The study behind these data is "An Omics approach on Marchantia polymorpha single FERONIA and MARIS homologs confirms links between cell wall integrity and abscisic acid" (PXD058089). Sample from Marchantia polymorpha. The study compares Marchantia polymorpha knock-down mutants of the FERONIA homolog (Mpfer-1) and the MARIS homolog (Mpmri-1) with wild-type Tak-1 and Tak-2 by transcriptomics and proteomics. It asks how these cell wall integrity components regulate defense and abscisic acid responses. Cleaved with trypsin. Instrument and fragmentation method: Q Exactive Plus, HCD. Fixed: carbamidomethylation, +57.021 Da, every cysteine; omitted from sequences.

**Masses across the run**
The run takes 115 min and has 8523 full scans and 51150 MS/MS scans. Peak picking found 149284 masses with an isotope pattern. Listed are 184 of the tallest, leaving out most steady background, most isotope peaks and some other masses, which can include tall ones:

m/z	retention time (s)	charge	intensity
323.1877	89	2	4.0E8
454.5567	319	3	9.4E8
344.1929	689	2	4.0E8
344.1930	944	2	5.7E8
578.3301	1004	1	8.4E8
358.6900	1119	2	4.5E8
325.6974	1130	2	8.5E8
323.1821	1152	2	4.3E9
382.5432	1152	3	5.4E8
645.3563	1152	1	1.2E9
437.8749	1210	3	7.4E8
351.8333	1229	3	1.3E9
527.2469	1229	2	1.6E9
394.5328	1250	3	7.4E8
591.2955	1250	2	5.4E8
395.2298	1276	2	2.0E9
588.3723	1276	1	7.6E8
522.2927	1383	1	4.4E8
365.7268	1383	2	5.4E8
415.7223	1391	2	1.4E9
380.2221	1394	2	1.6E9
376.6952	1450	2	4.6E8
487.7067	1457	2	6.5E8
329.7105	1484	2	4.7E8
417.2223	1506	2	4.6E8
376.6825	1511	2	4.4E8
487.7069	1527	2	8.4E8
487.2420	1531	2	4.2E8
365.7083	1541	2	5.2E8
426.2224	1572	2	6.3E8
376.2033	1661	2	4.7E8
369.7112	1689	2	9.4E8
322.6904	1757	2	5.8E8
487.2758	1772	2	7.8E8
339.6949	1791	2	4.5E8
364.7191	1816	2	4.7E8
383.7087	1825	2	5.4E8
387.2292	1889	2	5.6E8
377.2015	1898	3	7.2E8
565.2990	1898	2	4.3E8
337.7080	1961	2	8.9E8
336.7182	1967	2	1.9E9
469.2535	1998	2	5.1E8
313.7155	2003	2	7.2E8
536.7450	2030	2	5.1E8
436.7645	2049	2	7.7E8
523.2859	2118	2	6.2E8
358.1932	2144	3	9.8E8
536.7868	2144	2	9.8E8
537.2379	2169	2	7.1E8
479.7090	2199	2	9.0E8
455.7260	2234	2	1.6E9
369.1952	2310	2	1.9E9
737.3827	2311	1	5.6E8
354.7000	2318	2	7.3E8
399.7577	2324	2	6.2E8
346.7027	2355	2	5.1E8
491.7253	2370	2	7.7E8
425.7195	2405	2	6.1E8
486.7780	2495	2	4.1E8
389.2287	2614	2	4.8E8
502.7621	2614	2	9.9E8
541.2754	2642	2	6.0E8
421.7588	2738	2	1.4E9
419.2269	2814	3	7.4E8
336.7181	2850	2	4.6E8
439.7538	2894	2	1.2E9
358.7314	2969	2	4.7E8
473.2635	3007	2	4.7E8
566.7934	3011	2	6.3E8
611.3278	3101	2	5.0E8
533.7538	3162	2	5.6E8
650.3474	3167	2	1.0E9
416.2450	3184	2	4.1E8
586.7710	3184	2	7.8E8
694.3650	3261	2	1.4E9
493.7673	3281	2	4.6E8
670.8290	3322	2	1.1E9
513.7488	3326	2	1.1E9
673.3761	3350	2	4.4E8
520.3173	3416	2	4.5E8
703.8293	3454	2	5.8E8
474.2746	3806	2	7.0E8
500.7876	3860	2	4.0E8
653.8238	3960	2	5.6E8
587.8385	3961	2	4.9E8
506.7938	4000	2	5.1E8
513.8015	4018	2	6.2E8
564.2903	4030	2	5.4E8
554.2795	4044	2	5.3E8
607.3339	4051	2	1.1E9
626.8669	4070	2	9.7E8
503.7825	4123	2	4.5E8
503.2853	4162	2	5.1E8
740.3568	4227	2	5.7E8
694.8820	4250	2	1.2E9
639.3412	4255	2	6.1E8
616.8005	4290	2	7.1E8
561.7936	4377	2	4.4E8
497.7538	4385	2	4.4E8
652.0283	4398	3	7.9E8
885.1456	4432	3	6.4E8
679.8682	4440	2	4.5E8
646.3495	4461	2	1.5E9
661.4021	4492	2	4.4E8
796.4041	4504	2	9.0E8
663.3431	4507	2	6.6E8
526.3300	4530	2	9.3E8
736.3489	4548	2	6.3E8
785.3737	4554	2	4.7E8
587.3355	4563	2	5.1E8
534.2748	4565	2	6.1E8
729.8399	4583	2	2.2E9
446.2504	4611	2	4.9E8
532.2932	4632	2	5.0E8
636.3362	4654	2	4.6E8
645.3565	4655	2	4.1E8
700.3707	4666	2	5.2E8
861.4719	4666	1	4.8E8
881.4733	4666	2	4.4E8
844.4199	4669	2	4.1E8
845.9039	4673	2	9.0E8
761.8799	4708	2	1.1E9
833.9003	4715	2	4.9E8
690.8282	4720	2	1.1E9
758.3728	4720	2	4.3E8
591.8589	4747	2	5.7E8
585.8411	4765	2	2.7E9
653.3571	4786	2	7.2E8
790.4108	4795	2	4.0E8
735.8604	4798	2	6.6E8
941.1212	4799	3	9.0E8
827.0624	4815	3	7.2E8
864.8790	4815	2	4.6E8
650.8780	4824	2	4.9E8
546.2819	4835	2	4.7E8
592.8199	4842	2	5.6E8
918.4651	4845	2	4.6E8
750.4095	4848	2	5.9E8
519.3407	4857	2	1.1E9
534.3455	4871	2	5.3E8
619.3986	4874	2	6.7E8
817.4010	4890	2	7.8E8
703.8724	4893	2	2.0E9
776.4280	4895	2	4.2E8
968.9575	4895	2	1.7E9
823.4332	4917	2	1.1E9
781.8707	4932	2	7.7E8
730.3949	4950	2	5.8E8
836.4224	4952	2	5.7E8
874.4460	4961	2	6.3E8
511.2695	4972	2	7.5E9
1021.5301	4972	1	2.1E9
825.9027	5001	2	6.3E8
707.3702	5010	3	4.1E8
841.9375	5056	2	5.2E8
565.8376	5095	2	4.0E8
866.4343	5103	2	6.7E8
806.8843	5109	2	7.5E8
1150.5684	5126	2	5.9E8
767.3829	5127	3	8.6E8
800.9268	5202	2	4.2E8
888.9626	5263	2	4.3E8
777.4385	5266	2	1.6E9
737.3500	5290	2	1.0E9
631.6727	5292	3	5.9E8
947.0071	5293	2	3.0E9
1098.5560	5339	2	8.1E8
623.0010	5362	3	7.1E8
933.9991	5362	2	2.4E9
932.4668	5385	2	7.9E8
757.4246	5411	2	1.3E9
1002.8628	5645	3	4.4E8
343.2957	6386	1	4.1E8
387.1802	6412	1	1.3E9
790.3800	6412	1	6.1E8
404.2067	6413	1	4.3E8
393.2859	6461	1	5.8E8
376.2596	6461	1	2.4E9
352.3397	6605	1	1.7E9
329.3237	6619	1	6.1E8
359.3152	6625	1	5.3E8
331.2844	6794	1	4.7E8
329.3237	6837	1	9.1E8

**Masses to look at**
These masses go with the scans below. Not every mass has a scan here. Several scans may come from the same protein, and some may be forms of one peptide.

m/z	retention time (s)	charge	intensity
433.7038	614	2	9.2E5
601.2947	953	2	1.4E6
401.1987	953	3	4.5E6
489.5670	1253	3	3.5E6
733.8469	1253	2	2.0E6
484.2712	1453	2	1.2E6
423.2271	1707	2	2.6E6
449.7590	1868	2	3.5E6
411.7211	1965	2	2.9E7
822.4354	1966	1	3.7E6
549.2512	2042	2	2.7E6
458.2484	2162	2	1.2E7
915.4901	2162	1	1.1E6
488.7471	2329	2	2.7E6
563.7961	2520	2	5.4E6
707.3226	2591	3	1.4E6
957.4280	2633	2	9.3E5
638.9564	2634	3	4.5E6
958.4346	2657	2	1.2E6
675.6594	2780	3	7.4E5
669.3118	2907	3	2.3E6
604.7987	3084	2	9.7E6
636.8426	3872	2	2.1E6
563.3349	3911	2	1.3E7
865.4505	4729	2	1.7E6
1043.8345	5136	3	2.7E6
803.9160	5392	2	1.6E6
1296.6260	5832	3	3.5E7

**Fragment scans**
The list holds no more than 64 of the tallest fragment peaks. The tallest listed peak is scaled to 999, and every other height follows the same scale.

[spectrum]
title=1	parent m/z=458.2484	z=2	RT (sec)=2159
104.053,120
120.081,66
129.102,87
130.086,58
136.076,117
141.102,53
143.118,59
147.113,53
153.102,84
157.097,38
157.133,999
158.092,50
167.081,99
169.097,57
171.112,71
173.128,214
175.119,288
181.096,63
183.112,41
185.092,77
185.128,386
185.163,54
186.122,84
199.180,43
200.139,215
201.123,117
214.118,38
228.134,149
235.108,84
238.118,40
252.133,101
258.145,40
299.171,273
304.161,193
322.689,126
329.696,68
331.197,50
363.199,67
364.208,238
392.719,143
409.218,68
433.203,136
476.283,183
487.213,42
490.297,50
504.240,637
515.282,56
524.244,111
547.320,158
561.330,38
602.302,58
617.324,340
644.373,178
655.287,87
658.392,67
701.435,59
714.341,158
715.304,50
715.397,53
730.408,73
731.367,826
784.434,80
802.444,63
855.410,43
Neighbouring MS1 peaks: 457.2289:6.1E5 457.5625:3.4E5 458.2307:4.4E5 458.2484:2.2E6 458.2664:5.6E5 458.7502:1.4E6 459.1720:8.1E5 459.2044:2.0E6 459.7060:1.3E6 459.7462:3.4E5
Interpreted peaks: {"y1": 175.119, "y2": 304.161, "y3": 433.203, "y4": 504.240, "y5": 617.324, "y6": 731.367, "b2": 185.128, "b3": 299.171, "y1-NH3": 158.092, "y4-NH3": 487.213, "y6-NH3": 714.341, "a2": 157.133, "internal LN-CO": 200.139, "internal LN": 228.134}
Suggested sequence: ALNIAEER - fairly high
From: Cytochrome P450 (AXG93_4273s1290, A0A176VG55)

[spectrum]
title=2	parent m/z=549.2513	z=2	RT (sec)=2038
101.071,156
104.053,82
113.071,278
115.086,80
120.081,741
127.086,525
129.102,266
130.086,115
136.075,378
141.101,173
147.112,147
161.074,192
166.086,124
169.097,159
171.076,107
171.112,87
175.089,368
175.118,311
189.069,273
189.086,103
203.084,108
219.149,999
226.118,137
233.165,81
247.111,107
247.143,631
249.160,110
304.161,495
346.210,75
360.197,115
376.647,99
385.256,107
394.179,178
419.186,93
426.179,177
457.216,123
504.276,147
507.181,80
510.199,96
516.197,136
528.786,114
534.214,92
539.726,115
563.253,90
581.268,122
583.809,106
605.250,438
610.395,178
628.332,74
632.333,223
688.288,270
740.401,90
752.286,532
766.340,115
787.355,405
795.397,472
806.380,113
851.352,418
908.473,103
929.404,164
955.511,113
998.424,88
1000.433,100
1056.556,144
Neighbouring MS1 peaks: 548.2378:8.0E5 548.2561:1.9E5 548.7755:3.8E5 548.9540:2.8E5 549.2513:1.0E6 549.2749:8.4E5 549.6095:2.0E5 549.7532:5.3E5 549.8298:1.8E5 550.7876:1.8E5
Interpreted peaks: {"y1": 175.118, "y2": 304.161, "y3": 419.186, "y4": 534.214, "y5": 605.250, "y6": 752.286, "y6^2+": 376.647, "y7": 851.352, "y7^2+": 426.179, "y8": 998.424, "b2": 247.143, "b3": 346.210, "y6-CH4SO": 688.288, "y7-CH4SO": 787.355, "y7-CH4SO^2+": 394.179, "a2": 219.149, "internal VM(+15.99)": 247.111, "imm(M)": 104.053, "imm(F)": 120.081}
Suggested sequence: VFVM(+15.99)ADDER - high
From: glycine--tRNA ligase (MARPO_0186s0003, A0A2R6W1I8)

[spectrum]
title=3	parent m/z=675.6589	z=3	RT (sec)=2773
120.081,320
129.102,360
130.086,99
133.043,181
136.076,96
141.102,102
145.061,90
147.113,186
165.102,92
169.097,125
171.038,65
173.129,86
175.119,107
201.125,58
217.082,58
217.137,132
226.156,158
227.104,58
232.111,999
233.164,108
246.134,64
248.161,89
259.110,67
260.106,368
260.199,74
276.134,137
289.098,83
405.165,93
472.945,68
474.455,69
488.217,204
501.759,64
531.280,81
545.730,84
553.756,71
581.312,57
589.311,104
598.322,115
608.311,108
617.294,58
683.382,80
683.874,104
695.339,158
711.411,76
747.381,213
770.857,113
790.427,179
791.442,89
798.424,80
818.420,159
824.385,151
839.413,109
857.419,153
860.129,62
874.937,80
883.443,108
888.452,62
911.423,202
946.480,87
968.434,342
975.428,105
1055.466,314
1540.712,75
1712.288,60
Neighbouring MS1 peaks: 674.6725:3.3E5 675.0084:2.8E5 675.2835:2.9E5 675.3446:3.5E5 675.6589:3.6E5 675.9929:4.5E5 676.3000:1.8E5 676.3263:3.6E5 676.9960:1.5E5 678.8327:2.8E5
Interpreted peaks: {"y1": 147.113, "y2": 248.161, "y5": 608.311, "y6": 695.339, "y7": 824.385, "y8": 911.423, "y9": 968.434, "y10": 1055.466, "y15": 1540.712, "y15^2+": 770.857, "y17^2+": 883.443, "b2": 260.106, "b8": 857.419, "y1-H2O": 129.102, "y1-NH3": 130.086, "y17-NH3^2+": 874.937, "b8-H2O": 839.413, "a1": 133.043, "a2": 232.111, "internal SG": 145.061, "internal SL-CO": 173.129, "internal SL": 201.125, "internal SE": 217.082, "internal PK": 226.156, "internal PKPSTS": 598.322}
Suggested sequence: CVPKPSTSLSGSESSCITK - high
From: Mitochondrial import inner membrane translocase subunit (AXG93_3384s1930, A0A176WEP5)

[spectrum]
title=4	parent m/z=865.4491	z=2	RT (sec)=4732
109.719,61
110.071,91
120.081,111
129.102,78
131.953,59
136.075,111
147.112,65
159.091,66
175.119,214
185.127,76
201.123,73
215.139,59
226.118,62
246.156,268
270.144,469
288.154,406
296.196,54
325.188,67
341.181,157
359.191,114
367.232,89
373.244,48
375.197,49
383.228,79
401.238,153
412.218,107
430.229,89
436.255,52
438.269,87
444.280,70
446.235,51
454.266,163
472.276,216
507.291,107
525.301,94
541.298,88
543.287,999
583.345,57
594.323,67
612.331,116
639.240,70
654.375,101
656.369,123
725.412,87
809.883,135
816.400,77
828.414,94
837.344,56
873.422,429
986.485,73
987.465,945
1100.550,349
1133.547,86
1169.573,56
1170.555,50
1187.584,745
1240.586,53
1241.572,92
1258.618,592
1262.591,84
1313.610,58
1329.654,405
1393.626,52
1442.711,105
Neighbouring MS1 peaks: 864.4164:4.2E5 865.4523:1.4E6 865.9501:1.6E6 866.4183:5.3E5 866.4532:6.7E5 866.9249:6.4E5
Interpreted peaks: {"y1": 175.119, "y2": 246.156, "y3": 375.197, "y4": 446.235, "y5": 543.287, "y6": 656.369, "y7": 816.400, "y8": 873.422, "y9": 987.465, "y10": 1100.550, "y11": 1187.584, "y12": 1258.618, "y13": 1329.654, "b3": 288.154, "b4": 401.238, "b5": 472.276, "y11-H2O": 1169.573, "y11-NH3": 1170.555, "b3-H2O": 270.144, "b4-H2O": 383.228, "b5-H2O": 454.266, "b6-H2O": 525.301, "b7-H2O": 612.331, "b8-H2O": 725.412, "a4": 373.244, "a5": 444.280, "internal LA": 185.127, "internal SI": 201.123}
Suggested sequence: SSILAASINGCIPAEAR - high
From: glycine--tRNA ligase (MARPO_0186s0003, A0A2R6W1I8)

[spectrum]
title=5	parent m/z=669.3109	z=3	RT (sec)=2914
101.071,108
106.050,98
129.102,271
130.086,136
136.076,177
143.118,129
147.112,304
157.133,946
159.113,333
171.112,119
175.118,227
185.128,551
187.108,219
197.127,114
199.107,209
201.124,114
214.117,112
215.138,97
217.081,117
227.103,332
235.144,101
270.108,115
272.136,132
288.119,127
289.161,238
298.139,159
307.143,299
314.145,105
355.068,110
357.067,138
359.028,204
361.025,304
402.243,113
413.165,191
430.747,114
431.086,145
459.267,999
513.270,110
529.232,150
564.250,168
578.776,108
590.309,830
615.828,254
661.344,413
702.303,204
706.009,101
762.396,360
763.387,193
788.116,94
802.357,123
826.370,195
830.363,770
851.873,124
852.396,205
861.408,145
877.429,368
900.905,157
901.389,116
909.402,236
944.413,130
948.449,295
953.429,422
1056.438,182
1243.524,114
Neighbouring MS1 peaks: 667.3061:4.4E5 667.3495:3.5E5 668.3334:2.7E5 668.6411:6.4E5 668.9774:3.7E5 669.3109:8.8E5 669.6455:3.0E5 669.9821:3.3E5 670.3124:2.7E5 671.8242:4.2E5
Interpreted peaks: {"y1": 175.118, "y3": 289.161, "y4": 402.243, "y5": 459.267, "y6": 590.309, "y7": 661.344, "y8": 762.396, "y9": 877.429, "y10": 948.449, "y17^2+": 909.402, "b2": 187.108, "b6": 702.303, "b7": 830.363, "b10^2+": 564.250, "y3-NH3": 272.136, "y12-H2O^2+": 578.776, "y17-NH3^2+": 900.905, "y18-NH3^2+": 944.413, "b4-H2O": 413.165, "a2": 159.113, "internal GL-CO": 143.118, "internal GL": 171.112, "internal PE-CO": 199.107, "internal DT": 217.081, "internal PE": 227.103, "internal ADT-H2O": 270.108, "internal ADT": 288.119, "internal PEA": 298.139, "internal ERDQ": 529.232, "imm(Q)": 101.071}
Suggested sequence: VSDERDQPEADTAMGLGGR with an M+2 precursor - high
From: RRM domain-containing protein (AXG93_2528s1480, A0A176WR57)

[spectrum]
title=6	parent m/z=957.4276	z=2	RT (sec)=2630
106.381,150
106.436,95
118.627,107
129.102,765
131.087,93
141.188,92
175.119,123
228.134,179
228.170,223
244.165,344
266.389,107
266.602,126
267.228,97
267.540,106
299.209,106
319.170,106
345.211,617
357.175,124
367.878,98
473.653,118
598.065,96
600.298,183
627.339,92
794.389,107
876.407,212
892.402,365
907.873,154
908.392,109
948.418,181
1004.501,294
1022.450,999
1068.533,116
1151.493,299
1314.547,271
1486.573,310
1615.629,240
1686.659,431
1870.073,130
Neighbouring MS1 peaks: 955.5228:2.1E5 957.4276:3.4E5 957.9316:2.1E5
Interpreted peaks: {"y1": 175.119, "y3": 319.170, "y9": 1022.450, "y10": 1151.493, "y11": 1314.547, "y14": 1615.629, "y15": 1686.659, "b2": 228.170, "b3": 299.209, "b6": 600.298, "b8": 892.402, "precursor-H2O^2+": 948.418}
Suggested sequence: VKAEGDYEPQDYAEGSR - fairly high
From: RRM domain-containing protein (AXG93_2528s1480, A0A176WR57)

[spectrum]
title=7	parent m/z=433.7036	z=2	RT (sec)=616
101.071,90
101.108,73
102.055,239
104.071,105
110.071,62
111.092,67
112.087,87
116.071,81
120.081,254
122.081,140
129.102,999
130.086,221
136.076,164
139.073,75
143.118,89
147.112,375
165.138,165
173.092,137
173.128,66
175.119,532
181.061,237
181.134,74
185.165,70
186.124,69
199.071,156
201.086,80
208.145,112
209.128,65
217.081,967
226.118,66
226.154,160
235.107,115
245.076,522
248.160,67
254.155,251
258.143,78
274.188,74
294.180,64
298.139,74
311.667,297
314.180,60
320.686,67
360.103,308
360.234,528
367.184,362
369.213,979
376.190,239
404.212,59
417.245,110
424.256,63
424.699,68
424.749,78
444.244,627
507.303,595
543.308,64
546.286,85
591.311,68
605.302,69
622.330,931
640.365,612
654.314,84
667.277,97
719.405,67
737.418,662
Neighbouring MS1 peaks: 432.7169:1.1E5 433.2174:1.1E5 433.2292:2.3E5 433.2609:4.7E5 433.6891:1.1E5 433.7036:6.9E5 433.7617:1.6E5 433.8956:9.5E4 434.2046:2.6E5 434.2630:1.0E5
Interpreted peaks: {"y1": 175.119, "y3": 360.234, "y4": 507.303, "y4^2+": 254.155, "y5": 622.330, "y5^2+": 311.667, "y6^2+": 376.190, "b2": 245.076, "b3": 360.103, "y5-NH3": 605.302, "y6-H2O^2+": 367.184, "a2": 217.081, "precursor-H2O^2+": 424.699, "internal GK": 186.124, "imm(K)": 101.108, "imm(E)": 102.055, "imm(R-NH3)": 112.087, "imm(F)": 120.081}
Suggested sequence: DEDFGKR - medium
From: RRM domain-containing protein (AXG93_2528s1480, A0A176WR57), if the peptide is right
Apparently also in the isolation window: KPPVPAEK [z=2] - y1 147.112, b2 226.154, y4 444.244, y6 640.365, b7 719.405, y7 737.418

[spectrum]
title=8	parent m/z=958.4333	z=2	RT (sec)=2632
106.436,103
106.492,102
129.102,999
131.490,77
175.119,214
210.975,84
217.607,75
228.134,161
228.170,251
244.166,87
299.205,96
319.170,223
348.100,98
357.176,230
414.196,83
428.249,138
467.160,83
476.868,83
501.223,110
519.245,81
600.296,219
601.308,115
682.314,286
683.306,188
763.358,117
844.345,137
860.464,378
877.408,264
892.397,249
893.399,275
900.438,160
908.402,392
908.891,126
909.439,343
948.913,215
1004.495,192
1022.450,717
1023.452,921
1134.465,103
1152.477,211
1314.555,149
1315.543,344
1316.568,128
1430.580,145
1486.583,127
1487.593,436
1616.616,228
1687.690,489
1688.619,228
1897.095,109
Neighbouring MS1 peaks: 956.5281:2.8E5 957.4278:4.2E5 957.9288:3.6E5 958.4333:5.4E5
Interpreted peaks: {"y1": 175.119, "y3": 319.170, "y5": 519.245, "y6": 682.314, "y9": 1022.450, "y11": 1314.555, "b2": 228.170, "b3": 299.205, "b4": 428.249, "b6": 600.296, "b7": 763.358, "b8": 892.397, "y10-NH3": 1134.465, "precursor-NH3^2+": 948.913, "b8 iso1": 893.399, "y9 iso1": 1023.452}
Suggested sequence: VKAEGDYEPQDYAEGSR with an M+2 precursor - medium; or VKAEGDYEPQ(+0.98)DYAEGSR with an M+1 precursor - very low
The 1 Da shift has two readings: isotope or deamidation.
From: RRM domain-containing protein (AXG93_2528s1480, A0A176WR57)

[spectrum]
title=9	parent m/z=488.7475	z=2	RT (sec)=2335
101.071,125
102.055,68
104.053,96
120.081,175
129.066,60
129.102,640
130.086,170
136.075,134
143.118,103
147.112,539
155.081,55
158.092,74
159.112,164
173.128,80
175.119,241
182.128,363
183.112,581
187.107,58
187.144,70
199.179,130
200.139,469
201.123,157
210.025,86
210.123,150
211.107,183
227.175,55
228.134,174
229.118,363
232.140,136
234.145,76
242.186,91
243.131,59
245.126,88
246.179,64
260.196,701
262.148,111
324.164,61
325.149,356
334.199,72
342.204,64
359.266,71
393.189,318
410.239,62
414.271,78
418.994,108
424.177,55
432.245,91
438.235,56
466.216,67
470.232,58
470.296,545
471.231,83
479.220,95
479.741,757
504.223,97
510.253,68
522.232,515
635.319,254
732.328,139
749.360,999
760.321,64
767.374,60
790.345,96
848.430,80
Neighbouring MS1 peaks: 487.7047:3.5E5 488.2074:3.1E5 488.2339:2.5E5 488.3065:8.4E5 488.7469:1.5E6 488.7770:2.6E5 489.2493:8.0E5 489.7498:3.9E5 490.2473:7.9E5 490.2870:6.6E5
Interpreted peaks: {"y1": 175.119, "y2": 262.148, "y3": 393.189, "y4": 522.232, "y5": 635.319, "y6": 749.360, "y7": 848.430, "b2": 228.134, "y1-NH3": 158.092, "y2-NH3": 245.126, "y4-H2O": 504.223, "y6-NH3": 732.328, "b2-H2O": 210.123, "b2-NH3": 211.107, "b3-H2O": 324.164, "b3-NH3": 325.149, "b4-NH3": 438.235, "a1": 101.071, "a2": 200.139, "precursor-H2O^2+": 479.741, "internal LE": 243.131, "imm(E)": 102.055, "imm(M)": 104.053}
Suggested sequence: QVNLEMSR - high
From: RRM domain-containing protein (AXG93_2528s1480, A0A176WR57)

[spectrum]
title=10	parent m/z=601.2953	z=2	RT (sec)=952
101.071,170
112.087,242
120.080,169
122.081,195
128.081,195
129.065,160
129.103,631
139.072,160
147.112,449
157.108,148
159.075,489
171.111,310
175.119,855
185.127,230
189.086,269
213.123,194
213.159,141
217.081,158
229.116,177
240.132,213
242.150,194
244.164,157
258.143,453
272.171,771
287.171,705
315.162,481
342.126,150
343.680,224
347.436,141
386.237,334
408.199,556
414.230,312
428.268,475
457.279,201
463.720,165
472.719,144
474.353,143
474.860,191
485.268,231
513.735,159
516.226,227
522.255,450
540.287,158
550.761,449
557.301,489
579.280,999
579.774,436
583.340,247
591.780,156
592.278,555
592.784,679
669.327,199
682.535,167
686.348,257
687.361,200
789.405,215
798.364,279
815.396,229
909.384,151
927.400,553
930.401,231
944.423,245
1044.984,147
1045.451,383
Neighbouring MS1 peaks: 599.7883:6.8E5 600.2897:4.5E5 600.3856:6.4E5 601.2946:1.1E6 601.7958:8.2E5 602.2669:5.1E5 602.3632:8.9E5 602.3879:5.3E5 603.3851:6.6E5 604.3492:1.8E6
Interpreted peaks: {"y1": 175.119, "y2": 272.171, "y3": 428.268, "y4": 557.301, "y5": 686.348, "y5^2+": 343.680, "y6": 815.396, "y6^2+": 408.199, "y7": 944.423, "y7^2+": 472.719, "y8^2+": 522.255, "y9^2+": 550.761, "b2": 159.075, "b3": 258.143, "b5": 516.226, "b8": 930.401, "y1-H2O": 157.108, "y4-NH3": 540.287, "y5-NH3": 669.327, "y6-NH3": 798.364, "y7-NH3": 927.400, "y7-H2O^2+": 463.720, "y8-NH3^2+": 513.735, "b3-H2O": 240.132, "precursor-H2O^2+": 592.278, "precursor-NH3^2+": 592.784, "internal VE": 229.116, "imm(R-NH3)": 112.087}
Suggested sequence: TGVEEEERPR - high
From: RRM domain-containing protein (AXG93_2528s1480, A0A176WR57)

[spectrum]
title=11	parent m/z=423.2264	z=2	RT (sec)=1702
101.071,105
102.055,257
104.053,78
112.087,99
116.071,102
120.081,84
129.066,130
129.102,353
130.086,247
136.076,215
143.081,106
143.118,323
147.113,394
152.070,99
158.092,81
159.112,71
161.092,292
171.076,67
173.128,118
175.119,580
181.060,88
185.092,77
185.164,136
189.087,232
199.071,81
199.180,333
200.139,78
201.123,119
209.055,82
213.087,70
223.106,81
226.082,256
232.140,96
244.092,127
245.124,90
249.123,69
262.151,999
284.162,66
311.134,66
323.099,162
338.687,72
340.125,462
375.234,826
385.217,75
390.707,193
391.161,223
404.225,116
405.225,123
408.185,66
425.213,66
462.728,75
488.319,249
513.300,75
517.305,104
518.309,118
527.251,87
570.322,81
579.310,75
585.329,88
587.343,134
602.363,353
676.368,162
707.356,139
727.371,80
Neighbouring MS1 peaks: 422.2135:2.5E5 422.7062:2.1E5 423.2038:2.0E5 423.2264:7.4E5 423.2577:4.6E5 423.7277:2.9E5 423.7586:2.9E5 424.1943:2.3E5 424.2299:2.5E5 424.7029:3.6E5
Interpreted peaks: {"y1": 175.119, "y2": 262.151, "y3": 375.234, "y4": 488.319, "y5": 602.363, "b2": 244.092, "y1-NH3": 158.092, "y2-NH3": 245.124, "y5-NH3": 585.329, "b2-H2O": 226.082, "b3-H2O": 340.125, "a1": 102.055, "imm(R-NH3)": 112.087}
Suggested sequence: ENNLLSR - high
From: Cytochrome P450 (AXG93_4273s1290, A0A176VG55)

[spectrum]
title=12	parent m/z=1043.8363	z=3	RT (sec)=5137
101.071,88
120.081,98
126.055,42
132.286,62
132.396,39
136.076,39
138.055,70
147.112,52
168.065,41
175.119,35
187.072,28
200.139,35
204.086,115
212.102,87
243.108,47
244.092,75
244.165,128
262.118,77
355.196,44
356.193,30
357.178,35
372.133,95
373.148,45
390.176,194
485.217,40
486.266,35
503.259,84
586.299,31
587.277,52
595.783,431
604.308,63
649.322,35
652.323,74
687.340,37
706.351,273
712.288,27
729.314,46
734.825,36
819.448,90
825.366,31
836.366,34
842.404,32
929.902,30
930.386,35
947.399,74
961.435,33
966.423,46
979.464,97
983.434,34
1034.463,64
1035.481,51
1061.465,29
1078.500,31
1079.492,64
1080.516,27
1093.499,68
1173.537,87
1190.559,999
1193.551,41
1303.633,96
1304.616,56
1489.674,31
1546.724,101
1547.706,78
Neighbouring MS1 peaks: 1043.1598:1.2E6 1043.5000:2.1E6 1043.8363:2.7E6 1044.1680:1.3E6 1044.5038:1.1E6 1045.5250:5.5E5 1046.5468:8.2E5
Interpreted peaks: {"y1": 147.112, "y2": 244.165, "y4": 486.266, "y5": 649.322, "y6": 706.351, "y8": 979.464, "y9": 1093.499, "y10": 1190.559, "y10^2+": 595.783, "y11": 1303.633, "y11^2+": 652.323, "y14": 1546.724, "b2": 262.118, "b3": 390.176, "b4": 503.259, "b5": 604.308, "b8": 983.434, "y3-NH3": 355.196, "y10-NH3": 1173.537, "b3-NH3": 373.148, "b5-H2O": 586.299, "b5-NH3": 587.277, "b6-H2O": 687.340, "b8-NH3": 966.423, "b9-NH3": 1079.492, "internal GE": 187.072, "internal PN": 212.102, "internal NQ": 243.108, "internal GGE": 244.092, "internal NQL": 356.193, "internal LGGE": 357.178, "internal PNC": 372.133, "internal IPNC": 485.217, "imm(Q)": 101.071, "imm(F)": 120.081, "imm(Y)": 136.076}
Suggested sequence: FNQLTTYDLSGNNLGGEIPNCIGYNQPK with an M+2 precursor - high
From: Leucine-rich repeat-containing N-terminal plant-type domain-containing protein (AXG93_4874s1330, A0A176WEU5)

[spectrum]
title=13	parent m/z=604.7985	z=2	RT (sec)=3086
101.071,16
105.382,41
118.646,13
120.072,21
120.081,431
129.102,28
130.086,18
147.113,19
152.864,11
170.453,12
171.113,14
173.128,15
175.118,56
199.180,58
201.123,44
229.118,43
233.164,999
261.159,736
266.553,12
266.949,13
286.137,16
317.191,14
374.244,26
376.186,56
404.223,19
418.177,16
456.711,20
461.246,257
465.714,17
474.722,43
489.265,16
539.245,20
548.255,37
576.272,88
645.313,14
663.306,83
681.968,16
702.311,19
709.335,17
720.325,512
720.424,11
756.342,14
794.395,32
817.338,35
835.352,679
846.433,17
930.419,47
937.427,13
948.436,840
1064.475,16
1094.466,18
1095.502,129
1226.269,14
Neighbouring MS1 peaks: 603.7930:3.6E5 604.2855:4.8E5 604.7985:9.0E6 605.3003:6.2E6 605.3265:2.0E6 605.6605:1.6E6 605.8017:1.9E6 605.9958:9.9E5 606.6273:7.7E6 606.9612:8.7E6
Interpreted peaks: {"y1": 175.118, "y3": 317.191, "y4": 404.223, "y5": 461.246, "y6": 576.272, "y7": 663.306, "y8": 720.325, "y9": 835.352, "y9^2+": 418.177, "y10": 948.436, "y10^2+": 474.722, "y11": 1095.502, "y11^2+": 548.255, "b2": 261.159, "b3": 374.244, "b4": 489.265, "y8-H2O": 702.311, "y9-H2O": 817.338, "y10-H2O": 930.419, "y10-H2O^2+": 465.714, "y11-H2O^2+": 539.245, "a2": 233.164, "internal LD-CO": 201.123, "internal LD": 229.118, "internal LDG": 286.137, "internal FLD": 376.186, "imm(F)": 120.081}
Suggested sequence: IFLDGSDGSAAR - high
From: Glabrous enhancer-binding protein-like DBD domain-containing protein (AXG93_203s1220, A0A176VIK9)

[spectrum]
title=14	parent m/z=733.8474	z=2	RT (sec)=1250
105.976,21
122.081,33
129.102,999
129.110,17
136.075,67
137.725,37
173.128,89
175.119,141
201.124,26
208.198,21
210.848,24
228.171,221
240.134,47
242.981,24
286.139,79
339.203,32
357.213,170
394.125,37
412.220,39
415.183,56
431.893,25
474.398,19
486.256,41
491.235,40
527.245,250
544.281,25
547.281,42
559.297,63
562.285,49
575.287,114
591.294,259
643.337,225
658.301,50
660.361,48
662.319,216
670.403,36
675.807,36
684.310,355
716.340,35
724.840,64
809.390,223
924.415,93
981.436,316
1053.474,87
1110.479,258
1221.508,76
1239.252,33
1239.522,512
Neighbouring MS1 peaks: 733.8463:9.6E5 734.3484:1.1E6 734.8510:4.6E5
Interpreted peaks: {"y1": 175.119, "y6": 575.287, "y7": 662.319, "y8": 809.390, "y9": 924.415, "y10": 981.436, "y11": 1110.479, "y12": 1239.522, "y13^2+": 684.310, "b2": 228.171, "b3": 357.213, "b4": 486.256, "b6": 658.301, "y12-H2O": 1221.508, "b3-H2O": 339.203, "precursor-H2O^2+": 724.840}
Suggested sequence: VKEEGDFSGGSQAR - high
From: RRM domain-containing protein (AXG93_2528s1480, A0A176WR57)

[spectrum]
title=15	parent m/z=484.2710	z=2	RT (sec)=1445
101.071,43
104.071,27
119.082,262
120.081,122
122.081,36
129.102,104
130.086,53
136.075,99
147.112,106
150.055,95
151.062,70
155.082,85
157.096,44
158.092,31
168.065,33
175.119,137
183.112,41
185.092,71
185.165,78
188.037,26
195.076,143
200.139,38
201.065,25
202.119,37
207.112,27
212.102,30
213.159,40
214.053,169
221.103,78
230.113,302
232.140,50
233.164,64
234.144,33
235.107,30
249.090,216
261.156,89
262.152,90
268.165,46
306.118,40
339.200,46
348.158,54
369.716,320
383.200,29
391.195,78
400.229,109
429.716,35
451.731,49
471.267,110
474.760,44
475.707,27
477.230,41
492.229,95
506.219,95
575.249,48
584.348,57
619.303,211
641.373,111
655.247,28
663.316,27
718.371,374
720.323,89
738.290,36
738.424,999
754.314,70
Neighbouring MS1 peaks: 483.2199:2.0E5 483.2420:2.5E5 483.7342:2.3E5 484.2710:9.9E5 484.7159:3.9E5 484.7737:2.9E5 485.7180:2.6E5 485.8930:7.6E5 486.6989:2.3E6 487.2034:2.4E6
Interpreted peaks: {"y1": 175.119, "y4": 400.229, "y5": 471.267, "y6": 584.348, "y7": 641.373, "y8": 738.424, "y8^2+": 369.716, "b2": 230.113, "y1-NH3": 158.092, "y4-NH3": 383.200, "b2-H2O": 212.102, "a2": 202.119, "internal PGI": 268.165, "internal PGIA": 339.200, "imm(Q)": 101.071}
Suggested sequence: TQPGIAPGAR - high
From: RRM domain-containing protein (AXG93_2528s1480, A0A176WR57)

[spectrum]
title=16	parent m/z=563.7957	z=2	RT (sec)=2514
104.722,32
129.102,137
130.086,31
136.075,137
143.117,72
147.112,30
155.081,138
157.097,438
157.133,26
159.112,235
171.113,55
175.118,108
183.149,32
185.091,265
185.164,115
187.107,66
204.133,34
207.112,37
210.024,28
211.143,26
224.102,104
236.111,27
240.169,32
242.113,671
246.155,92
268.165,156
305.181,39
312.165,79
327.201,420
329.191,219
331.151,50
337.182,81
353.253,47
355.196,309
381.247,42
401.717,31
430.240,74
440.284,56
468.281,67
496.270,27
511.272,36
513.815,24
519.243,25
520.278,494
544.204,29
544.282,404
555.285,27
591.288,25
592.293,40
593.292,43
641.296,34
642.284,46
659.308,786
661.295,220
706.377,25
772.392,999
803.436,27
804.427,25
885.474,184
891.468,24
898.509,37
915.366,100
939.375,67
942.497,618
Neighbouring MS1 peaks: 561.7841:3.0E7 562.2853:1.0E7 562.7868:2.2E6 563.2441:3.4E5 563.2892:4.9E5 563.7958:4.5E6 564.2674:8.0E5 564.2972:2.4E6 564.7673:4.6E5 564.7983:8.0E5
Interpreted peaks: {"y1": 175.118, "y3": 329.191, "y4": 430.240, "y5": 544.282, "y6": 659.308, "y7": 772.392, "y8": 885.474, "y9": 942.497, "y10^2+": 520.278, "b2": 185.091, "b3": 242.113, "b4": 355.196, "b5": 468.281, "y3-NH3": 312.165, "y6-H2O": 641.296, "y6-NH3": 642.284, "y10-H2O^2+": 511.272, "b3-H2O": 224.102, "b4-H2O": 337.182, "a2": 157.097, "a4": 327.201, "a5": 440.284, "precursor-NH3^2+": 555.285, "internal GL-CO": 143.117, "internal PG": 155.081, "internal GL": 171.113, "internal PGL": 268.165, "internal PGLI": 381.247}
Suggested sequence: SPGLIDNTPGR - high
From: Glabrous enhancer-binding protein-like DBD domain-containing protein (AXG93_203s1220, A0A176VIK9)

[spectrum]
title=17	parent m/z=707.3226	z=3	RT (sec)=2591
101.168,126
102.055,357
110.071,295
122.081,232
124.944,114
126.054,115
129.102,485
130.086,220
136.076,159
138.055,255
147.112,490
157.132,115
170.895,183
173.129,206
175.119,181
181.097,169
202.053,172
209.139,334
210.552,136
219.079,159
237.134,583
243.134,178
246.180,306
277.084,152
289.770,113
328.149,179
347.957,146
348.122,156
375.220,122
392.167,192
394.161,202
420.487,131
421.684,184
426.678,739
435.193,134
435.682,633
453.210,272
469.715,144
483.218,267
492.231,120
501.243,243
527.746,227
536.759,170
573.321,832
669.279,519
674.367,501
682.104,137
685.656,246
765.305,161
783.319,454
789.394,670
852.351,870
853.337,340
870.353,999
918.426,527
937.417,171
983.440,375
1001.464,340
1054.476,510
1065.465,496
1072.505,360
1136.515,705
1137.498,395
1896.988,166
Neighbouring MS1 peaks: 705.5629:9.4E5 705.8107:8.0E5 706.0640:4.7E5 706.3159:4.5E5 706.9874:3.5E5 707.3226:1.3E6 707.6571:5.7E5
Interpreted peaks: none made
Suggested sequence: unidentified

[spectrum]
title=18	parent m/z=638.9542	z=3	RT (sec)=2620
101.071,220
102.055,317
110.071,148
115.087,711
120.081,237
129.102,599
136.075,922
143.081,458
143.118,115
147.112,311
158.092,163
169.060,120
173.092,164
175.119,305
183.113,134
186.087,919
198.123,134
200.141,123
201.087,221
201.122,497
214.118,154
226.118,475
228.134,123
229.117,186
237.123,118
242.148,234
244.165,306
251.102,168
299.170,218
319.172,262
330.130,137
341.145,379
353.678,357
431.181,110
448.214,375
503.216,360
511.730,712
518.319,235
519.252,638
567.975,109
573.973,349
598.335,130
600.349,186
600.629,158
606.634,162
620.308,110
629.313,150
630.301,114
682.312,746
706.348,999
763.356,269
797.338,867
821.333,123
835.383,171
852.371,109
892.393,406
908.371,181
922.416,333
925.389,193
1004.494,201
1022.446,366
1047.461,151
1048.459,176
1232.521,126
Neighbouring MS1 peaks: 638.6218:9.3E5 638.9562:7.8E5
Interpreted peaks: {"y1": 175.119, "y3": 319.172, "y4": 448.214, "y5": 519.252, "y6": 682.312, "y7": 797.338, "y8": 925.389, "y9": 1022.446, "y9^2+": 511.730, "b7": 763.356, "b8": 892.393, "b11": 1232.521, "y1-NH3": 158.092, "y4-NH3": 431.181, "y8-NH3": 908.371, "y9-NH3^2+": 503.216, "internal PQD": 341.145, "imm(Q)": 101.071, "imm(E)": 102.055, "imm(Y)": 136.075}
Suggested sequence: VKAEGDYEPQDYAEGSR with an M+1 precursor - high
From: RRM domain-containing protein (AXG93_2528s1480, A0A176WR57)

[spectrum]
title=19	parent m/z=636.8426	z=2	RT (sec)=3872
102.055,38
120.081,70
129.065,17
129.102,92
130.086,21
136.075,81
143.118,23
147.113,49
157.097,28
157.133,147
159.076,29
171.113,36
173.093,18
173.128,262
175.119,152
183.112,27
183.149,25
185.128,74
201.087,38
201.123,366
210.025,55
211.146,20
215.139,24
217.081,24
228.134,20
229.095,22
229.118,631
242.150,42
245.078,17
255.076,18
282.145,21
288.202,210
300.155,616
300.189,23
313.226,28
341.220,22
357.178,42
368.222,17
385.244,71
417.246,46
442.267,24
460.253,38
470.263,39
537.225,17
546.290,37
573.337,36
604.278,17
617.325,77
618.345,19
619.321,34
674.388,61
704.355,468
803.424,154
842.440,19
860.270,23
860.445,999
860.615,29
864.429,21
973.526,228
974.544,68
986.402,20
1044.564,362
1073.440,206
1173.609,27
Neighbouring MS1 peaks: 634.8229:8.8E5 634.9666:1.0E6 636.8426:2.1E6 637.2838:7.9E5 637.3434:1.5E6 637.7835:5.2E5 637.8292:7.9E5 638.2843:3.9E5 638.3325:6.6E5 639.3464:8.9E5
Interpreted peaks: {"y1": 175.119, "y2": 288.202, "y3": 417.246, "y4": 546.290, "y5": 617.325, "y6": 704.355, "y7": 803.424, "y8": 860.445, "y9": 973.526, "y10": 1044.564, "y11": 1173.609, "b2": 229.118, "b3": 300.155, "b5": 470.263, "y8-H2O": 842.440, "b3-H2O": 282.145, "a2": 201.123, "a5": 442.267, "internal GV-CO": 129.102, "internal IG-CO": 143.118, "internal GV": 157.097, "internal AI-CO": 157.133, "internal SA": 159.076, "internal IG": 171.113, "internal EA-CO": 173.093, "internal AI": 185.128, "internal EA": 201.087, "internal AIG": 242.150, "internal AIGV": 341.220, "imm(E)": 102.055}
Suggested sequence: VEAIGVSAEELR - high
From: Glabrous enhancer-binding protein-like DBD domain-containing protein (AXG93_203s1220, A0A176VIK9)

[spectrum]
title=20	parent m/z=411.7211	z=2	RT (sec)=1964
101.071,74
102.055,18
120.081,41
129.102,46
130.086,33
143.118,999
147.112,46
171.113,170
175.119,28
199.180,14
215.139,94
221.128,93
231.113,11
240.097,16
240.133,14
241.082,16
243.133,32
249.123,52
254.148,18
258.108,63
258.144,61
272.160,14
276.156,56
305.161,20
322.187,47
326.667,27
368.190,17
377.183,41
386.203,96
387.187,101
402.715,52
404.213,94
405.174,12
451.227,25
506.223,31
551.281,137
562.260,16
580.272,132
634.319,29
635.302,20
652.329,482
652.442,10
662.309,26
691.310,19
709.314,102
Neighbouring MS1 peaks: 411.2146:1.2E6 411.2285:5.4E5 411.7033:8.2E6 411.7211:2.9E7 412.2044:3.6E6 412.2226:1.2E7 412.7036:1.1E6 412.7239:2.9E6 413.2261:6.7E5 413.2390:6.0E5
Interpreted peaks: {"y1": 147.112, "y2": 276.156, "y3": 404.213, "y4": 551.281, "y5": 652.329, "y5^2+": 326.667, "b2": 171.113, "b3": 272.160, "y1-H2O": 129.102, "y1-NH3": 130.086, "y2-H2O": 258.144, "y3-H2O": 386.203, "y3-NH3": 387.187, "y5-H2O": 634.319, "y5-NH3": 635.302, "b3-H2O": 254.148, "a2": 143.118, "precursor-H2O^2+": 402.715, "internal IT": 215.139, "internal TF-CO": 221.128, "internal TF-H2O": 231.113, "internal QE-H2O": 240.097, "internal TF": 249.123, "internal QE": 258.108, "internal TFQ": 377.183, "internal FQE": 405.174, "internal TFQE": 506.223, "imm(Q)": 101.071, "imm(E)": 102.055, "imm(F)": 120.081}
Suggested sequence: GITFQEK - high
From: glycine--tRNA ligase (MARPO_0186s0003, A0A2R6W1I8)

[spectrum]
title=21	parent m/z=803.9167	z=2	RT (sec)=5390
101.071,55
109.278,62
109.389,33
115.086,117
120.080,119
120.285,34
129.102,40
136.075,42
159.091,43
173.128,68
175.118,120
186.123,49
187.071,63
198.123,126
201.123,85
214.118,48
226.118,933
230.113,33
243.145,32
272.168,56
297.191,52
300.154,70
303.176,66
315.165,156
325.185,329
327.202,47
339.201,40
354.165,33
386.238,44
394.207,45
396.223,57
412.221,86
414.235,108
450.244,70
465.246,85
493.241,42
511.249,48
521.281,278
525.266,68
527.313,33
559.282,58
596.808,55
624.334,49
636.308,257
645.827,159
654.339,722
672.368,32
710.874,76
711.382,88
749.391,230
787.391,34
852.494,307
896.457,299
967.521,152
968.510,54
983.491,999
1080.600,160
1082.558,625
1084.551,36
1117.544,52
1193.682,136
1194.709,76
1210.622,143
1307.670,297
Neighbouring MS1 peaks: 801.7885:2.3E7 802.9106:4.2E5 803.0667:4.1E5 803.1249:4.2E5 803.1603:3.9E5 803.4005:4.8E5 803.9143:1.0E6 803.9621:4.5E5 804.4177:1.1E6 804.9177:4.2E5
Interpreted peaks: {"y1": 175.118, "y2": 303.176, "y3": 450.244, "y4": 521.281, "y5": 636.308, "y6": 749.391, "y7": 896.457, "y8": 983.491, "y9": 1082.558, "y10": 1210.622, "y11": 1307.670, "y11^2+": 654.339, "y12^2+": 710.874, "b2": 187.071, "b3": 300.154, "b5": 525.266, "b6": 624.334, "y10-H2O^2+": 596.808, "y11-NH3^2+": 645.827, "internal PQ-CO": 198.123, "internal PQ": 226.118, "internal PQV": 325.185, "internal LPQ": 339.201, "internal PQVS": 412.221, "internal PQVSF": 559.282, "internal PQVSFI": 672.368, "imm(Q)": 101.071, "imm(F)": 120.080, "y12^2+ iso1": 711.382}
Suggested sequence: ADLPQVSFIDAFQR - high
From: Cytochrome P450 (AXG93_4273s1290, A0A176VG55)
Apparently also in the isolation window: SLNVLLDPALEAVPR [z=2] - b2 201.123, b3 315.165, b4 414.235, y8 852.494, y9 967.521, y10 1080.600, y11 1193.682

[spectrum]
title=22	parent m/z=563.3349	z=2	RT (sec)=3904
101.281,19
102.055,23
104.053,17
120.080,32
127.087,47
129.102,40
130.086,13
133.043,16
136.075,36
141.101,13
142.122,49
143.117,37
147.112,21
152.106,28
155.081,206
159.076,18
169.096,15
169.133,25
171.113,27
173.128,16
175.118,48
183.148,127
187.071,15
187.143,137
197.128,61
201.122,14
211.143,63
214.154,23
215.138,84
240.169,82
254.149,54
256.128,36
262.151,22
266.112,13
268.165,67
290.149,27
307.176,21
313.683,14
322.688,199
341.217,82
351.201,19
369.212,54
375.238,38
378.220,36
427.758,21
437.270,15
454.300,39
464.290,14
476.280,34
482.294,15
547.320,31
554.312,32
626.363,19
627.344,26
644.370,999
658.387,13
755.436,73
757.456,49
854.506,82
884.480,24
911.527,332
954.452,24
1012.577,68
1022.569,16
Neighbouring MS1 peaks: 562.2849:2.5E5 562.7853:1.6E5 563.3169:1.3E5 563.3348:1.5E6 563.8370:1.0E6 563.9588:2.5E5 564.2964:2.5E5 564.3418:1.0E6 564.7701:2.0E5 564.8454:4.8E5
Interpreted peaks: {"y1": 175.118, "y2": 262.151, "y3": 375.238, "y4": 476.280, "y5": 547.320, "y6": 644.370, "y6^2+": 322.688, "y7": 757.456, "y8": 854.506, "y8^2+": 427.758, "y9": 911.527, "y10": 1012.577, "b2": 215.138, "b4": 369.212, "b5": 482.294, "y6-H2O": 626.363, "y6-NH3": 627.344, "y6-H2O^2+": 313.683, "b2-H2O": 197.128, "b3-H2O": 254.149, "b4-H2O": 351.201, "b5-H2O": 464.290, "a2": 187.143, "a4": 341.217, "a5": 454.300, "internal GP-CO": 127.087, "internal PA-CO": 141.101, "internal GP": 155.081, "internal TG": 159.076, "internal PA": 169.096, "internal LS-CO": 173.128, "internal PI-CO": 183.148, "internal LS": 201.122, "internal PI": 211.143, "internal TGP": 256.128, "internal GPI": 268.165}
Suggested sequence: LTGPIPATLSR - high
From: Leucine-rich repeat-containing N-terminal plant-type domain-containing protein (AXG93_4874s1330, A0A176WEU5)

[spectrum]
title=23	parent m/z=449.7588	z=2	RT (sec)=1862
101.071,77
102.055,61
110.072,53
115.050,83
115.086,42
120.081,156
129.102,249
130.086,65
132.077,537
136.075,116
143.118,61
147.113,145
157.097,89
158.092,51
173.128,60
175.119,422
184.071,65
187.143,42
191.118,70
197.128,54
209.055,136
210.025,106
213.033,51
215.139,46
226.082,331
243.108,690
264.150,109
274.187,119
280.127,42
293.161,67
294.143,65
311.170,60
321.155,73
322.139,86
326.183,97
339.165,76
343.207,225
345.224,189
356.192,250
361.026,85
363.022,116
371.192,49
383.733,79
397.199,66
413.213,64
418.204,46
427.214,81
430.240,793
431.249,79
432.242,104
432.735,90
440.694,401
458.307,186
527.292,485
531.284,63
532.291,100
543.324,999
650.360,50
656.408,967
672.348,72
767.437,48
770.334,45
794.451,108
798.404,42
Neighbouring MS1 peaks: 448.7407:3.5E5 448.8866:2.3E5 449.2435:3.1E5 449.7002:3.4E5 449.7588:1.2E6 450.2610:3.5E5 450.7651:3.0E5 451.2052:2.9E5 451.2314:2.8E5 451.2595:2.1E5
Interpreted peaks: {"y1": 175.119, "y3": 343.207, "y4": 430.240, "y5": 543.324, "y6": 656.408, "b2": 243.108, "b3": 356.192, "y1-NH3": 158.092, "y3-NH3": 326.183, "y4-NH3": 413.213, "y7-NH3": 767.437, "y7-H2O^2+": 383.733, "b2-NH3": 226.082, "b3-NH3": 339.165, "imm(Q)": 101.071}
Suggested sequence: NQLISPAR - high
From: Glabrous enhancer-binding protein-like DBD domain-containing protein (AXG93_203s1220, A0A176VIK9)

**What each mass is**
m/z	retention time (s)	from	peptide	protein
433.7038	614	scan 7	DEDFGKR (uncertain)	RRM domain-containing protein (A0A176WR57), if the peptide is right
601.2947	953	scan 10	TGVEEEERPR	RRM domain-containing protein (A0A176WR57)
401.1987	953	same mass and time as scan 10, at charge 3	TGVEEEERPR	RRM domain-containing protein (A0A176WR57)
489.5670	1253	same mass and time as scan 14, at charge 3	VKEEGDFSGGSQAR	RRM domain-containing protein (A0A176WR57)
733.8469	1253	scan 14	VKEEGDFSGGSQAR	RRM domain-containing protein (A0A176WR57)
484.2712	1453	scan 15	TQPGIAPGAR	RRM domain-containing protein (A0A176WR57)
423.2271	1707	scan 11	ENNLLSR	Cytochrome P450 (A0A176VG55)
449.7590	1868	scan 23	NQLISPAR	Glabrous enhancer-binding protein-like DBD domain-containing protein (A0A176VIK9)
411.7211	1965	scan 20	GITFQEK	glycine--tRNA ligase (A0A2R6W1I8)
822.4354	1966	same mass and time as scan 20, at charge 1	GITFQEK	glycine--tRNA ligase (A0A2R6W1I8)
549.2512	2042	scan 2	VFVM(+15.99)ADDER	glycine--tRNA ligase (A0A2R6W1I8)
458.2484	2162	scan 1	ALNIAEER	Cytochrome P450 (A0A176VG55)
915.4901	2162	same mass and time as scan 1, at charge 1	ALNIAEER	Cytochrome P450 (A0A176VG55)
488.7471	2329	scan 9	QVNLEMSR	RRM domain-containing protein (A0A176WR57)
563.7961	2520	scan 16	SPGLIDNTPGR	Glabrous enhancer-binding protein-like DBD domain-containing protein (A0A176VIK9)
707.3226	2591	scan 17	unknown	-
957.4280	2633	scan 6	VKAEGDYEPQDYAEGSR	RRM domain-containing protein (A0A176WR57)
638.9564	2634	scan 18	VKAEGDYEPQDYAEGSR with an M+1 precursor	RRM domain-containing protein (A0A176WR57)
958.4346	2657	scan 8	VKAEGDYEPQDYAEGSR with an M+2 precursor (uncertain)	RRM domain-containing protein (A0A176WR57)
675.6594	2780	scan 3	CVPKPSTSLSGSESSCITK	Mitochondrial import inner membrane translocase subunit (A0A176WEP5)
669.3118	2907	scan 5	VSDERDQPEADTAMGLGGR with an M+2 precursor	RRM domain-containing protein (A0A176WR57)
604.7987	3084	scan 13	IFLDGSDGSAAR	Glabrous enhancer-binding protein-like DBD domain-containing protein (A0A176VIK9)
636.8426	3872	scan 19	VEAIGVSAEELR	Glabrous enhancer-binding protein-like DBD domain-containing protein (A0A176VIK9)
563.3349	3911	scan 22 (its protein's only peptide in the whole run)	LTGPIPATLSR	Leucine-rich repeat-containing N-terminal plant-type domain-containing protein (A0A176WEU5) (rests on one peptide)
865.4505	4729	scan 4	SSILAASINGCIPAEAR	glycine--tRNA ligase (A0A2R6W1I8)
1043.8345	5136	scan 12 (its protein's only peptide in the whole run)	FNQLTTYDLSGNNLGGEIPNCIGYNQPK with an M+2 precursor	Leucine-rich repeat-containing N-terminal plant-type domain-containing protein (A0A176WEU5) (rests on one peptide)
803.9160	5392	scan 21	ADLPQVSFIDAFQR	Cytochrome P450 (A0A176VG55)
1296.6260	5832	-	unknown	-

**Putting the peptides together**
- Scans 1, 11 and 21: 3 peptides of Cytochrome P450 (AXG93_4273s1290, A0A176VG55). These scans cover residues 199-212, 231-238 and 273-279 of its 509 residues.
- Scans 2, 4 and 20: 3 peptides of glycine--tRNA ligase (MARPO_0186s0003, A0A2R6W1I8). These scans cover residues 652-668, 775-781 and 1078-1086 of its 1114 residues.
- Scans 5, 6, 8, 9, 10, 14, 15 and 18: 6 peptides of RRM domain-containing protein (AXG93_2528s1480, A0A176WR57). These scans cover residues 114-123, 127-143, 175-182, 199-217, 225-238 and 751-760 of its 793 residues. Scan 7 may belong here too.
- Scans 12 and 22: 2 peptides of Leucine-rich repeat-containing N-terminal plant-type domain-containing protein (AXG93_4874s1330, A0A176WEU5). These scans cover residues 253-280 and 291-301 of its 647 residues.
- Scans 13, 16, 19 and 23: 4 peptides of Glabrous enhancer-binding protein-like DBD domain-containing protein (AXG93_203s1220, A0A176VIK9). These scans cover residues 163-173, 269-280, 400-411 and 489-496 of its 538 residues.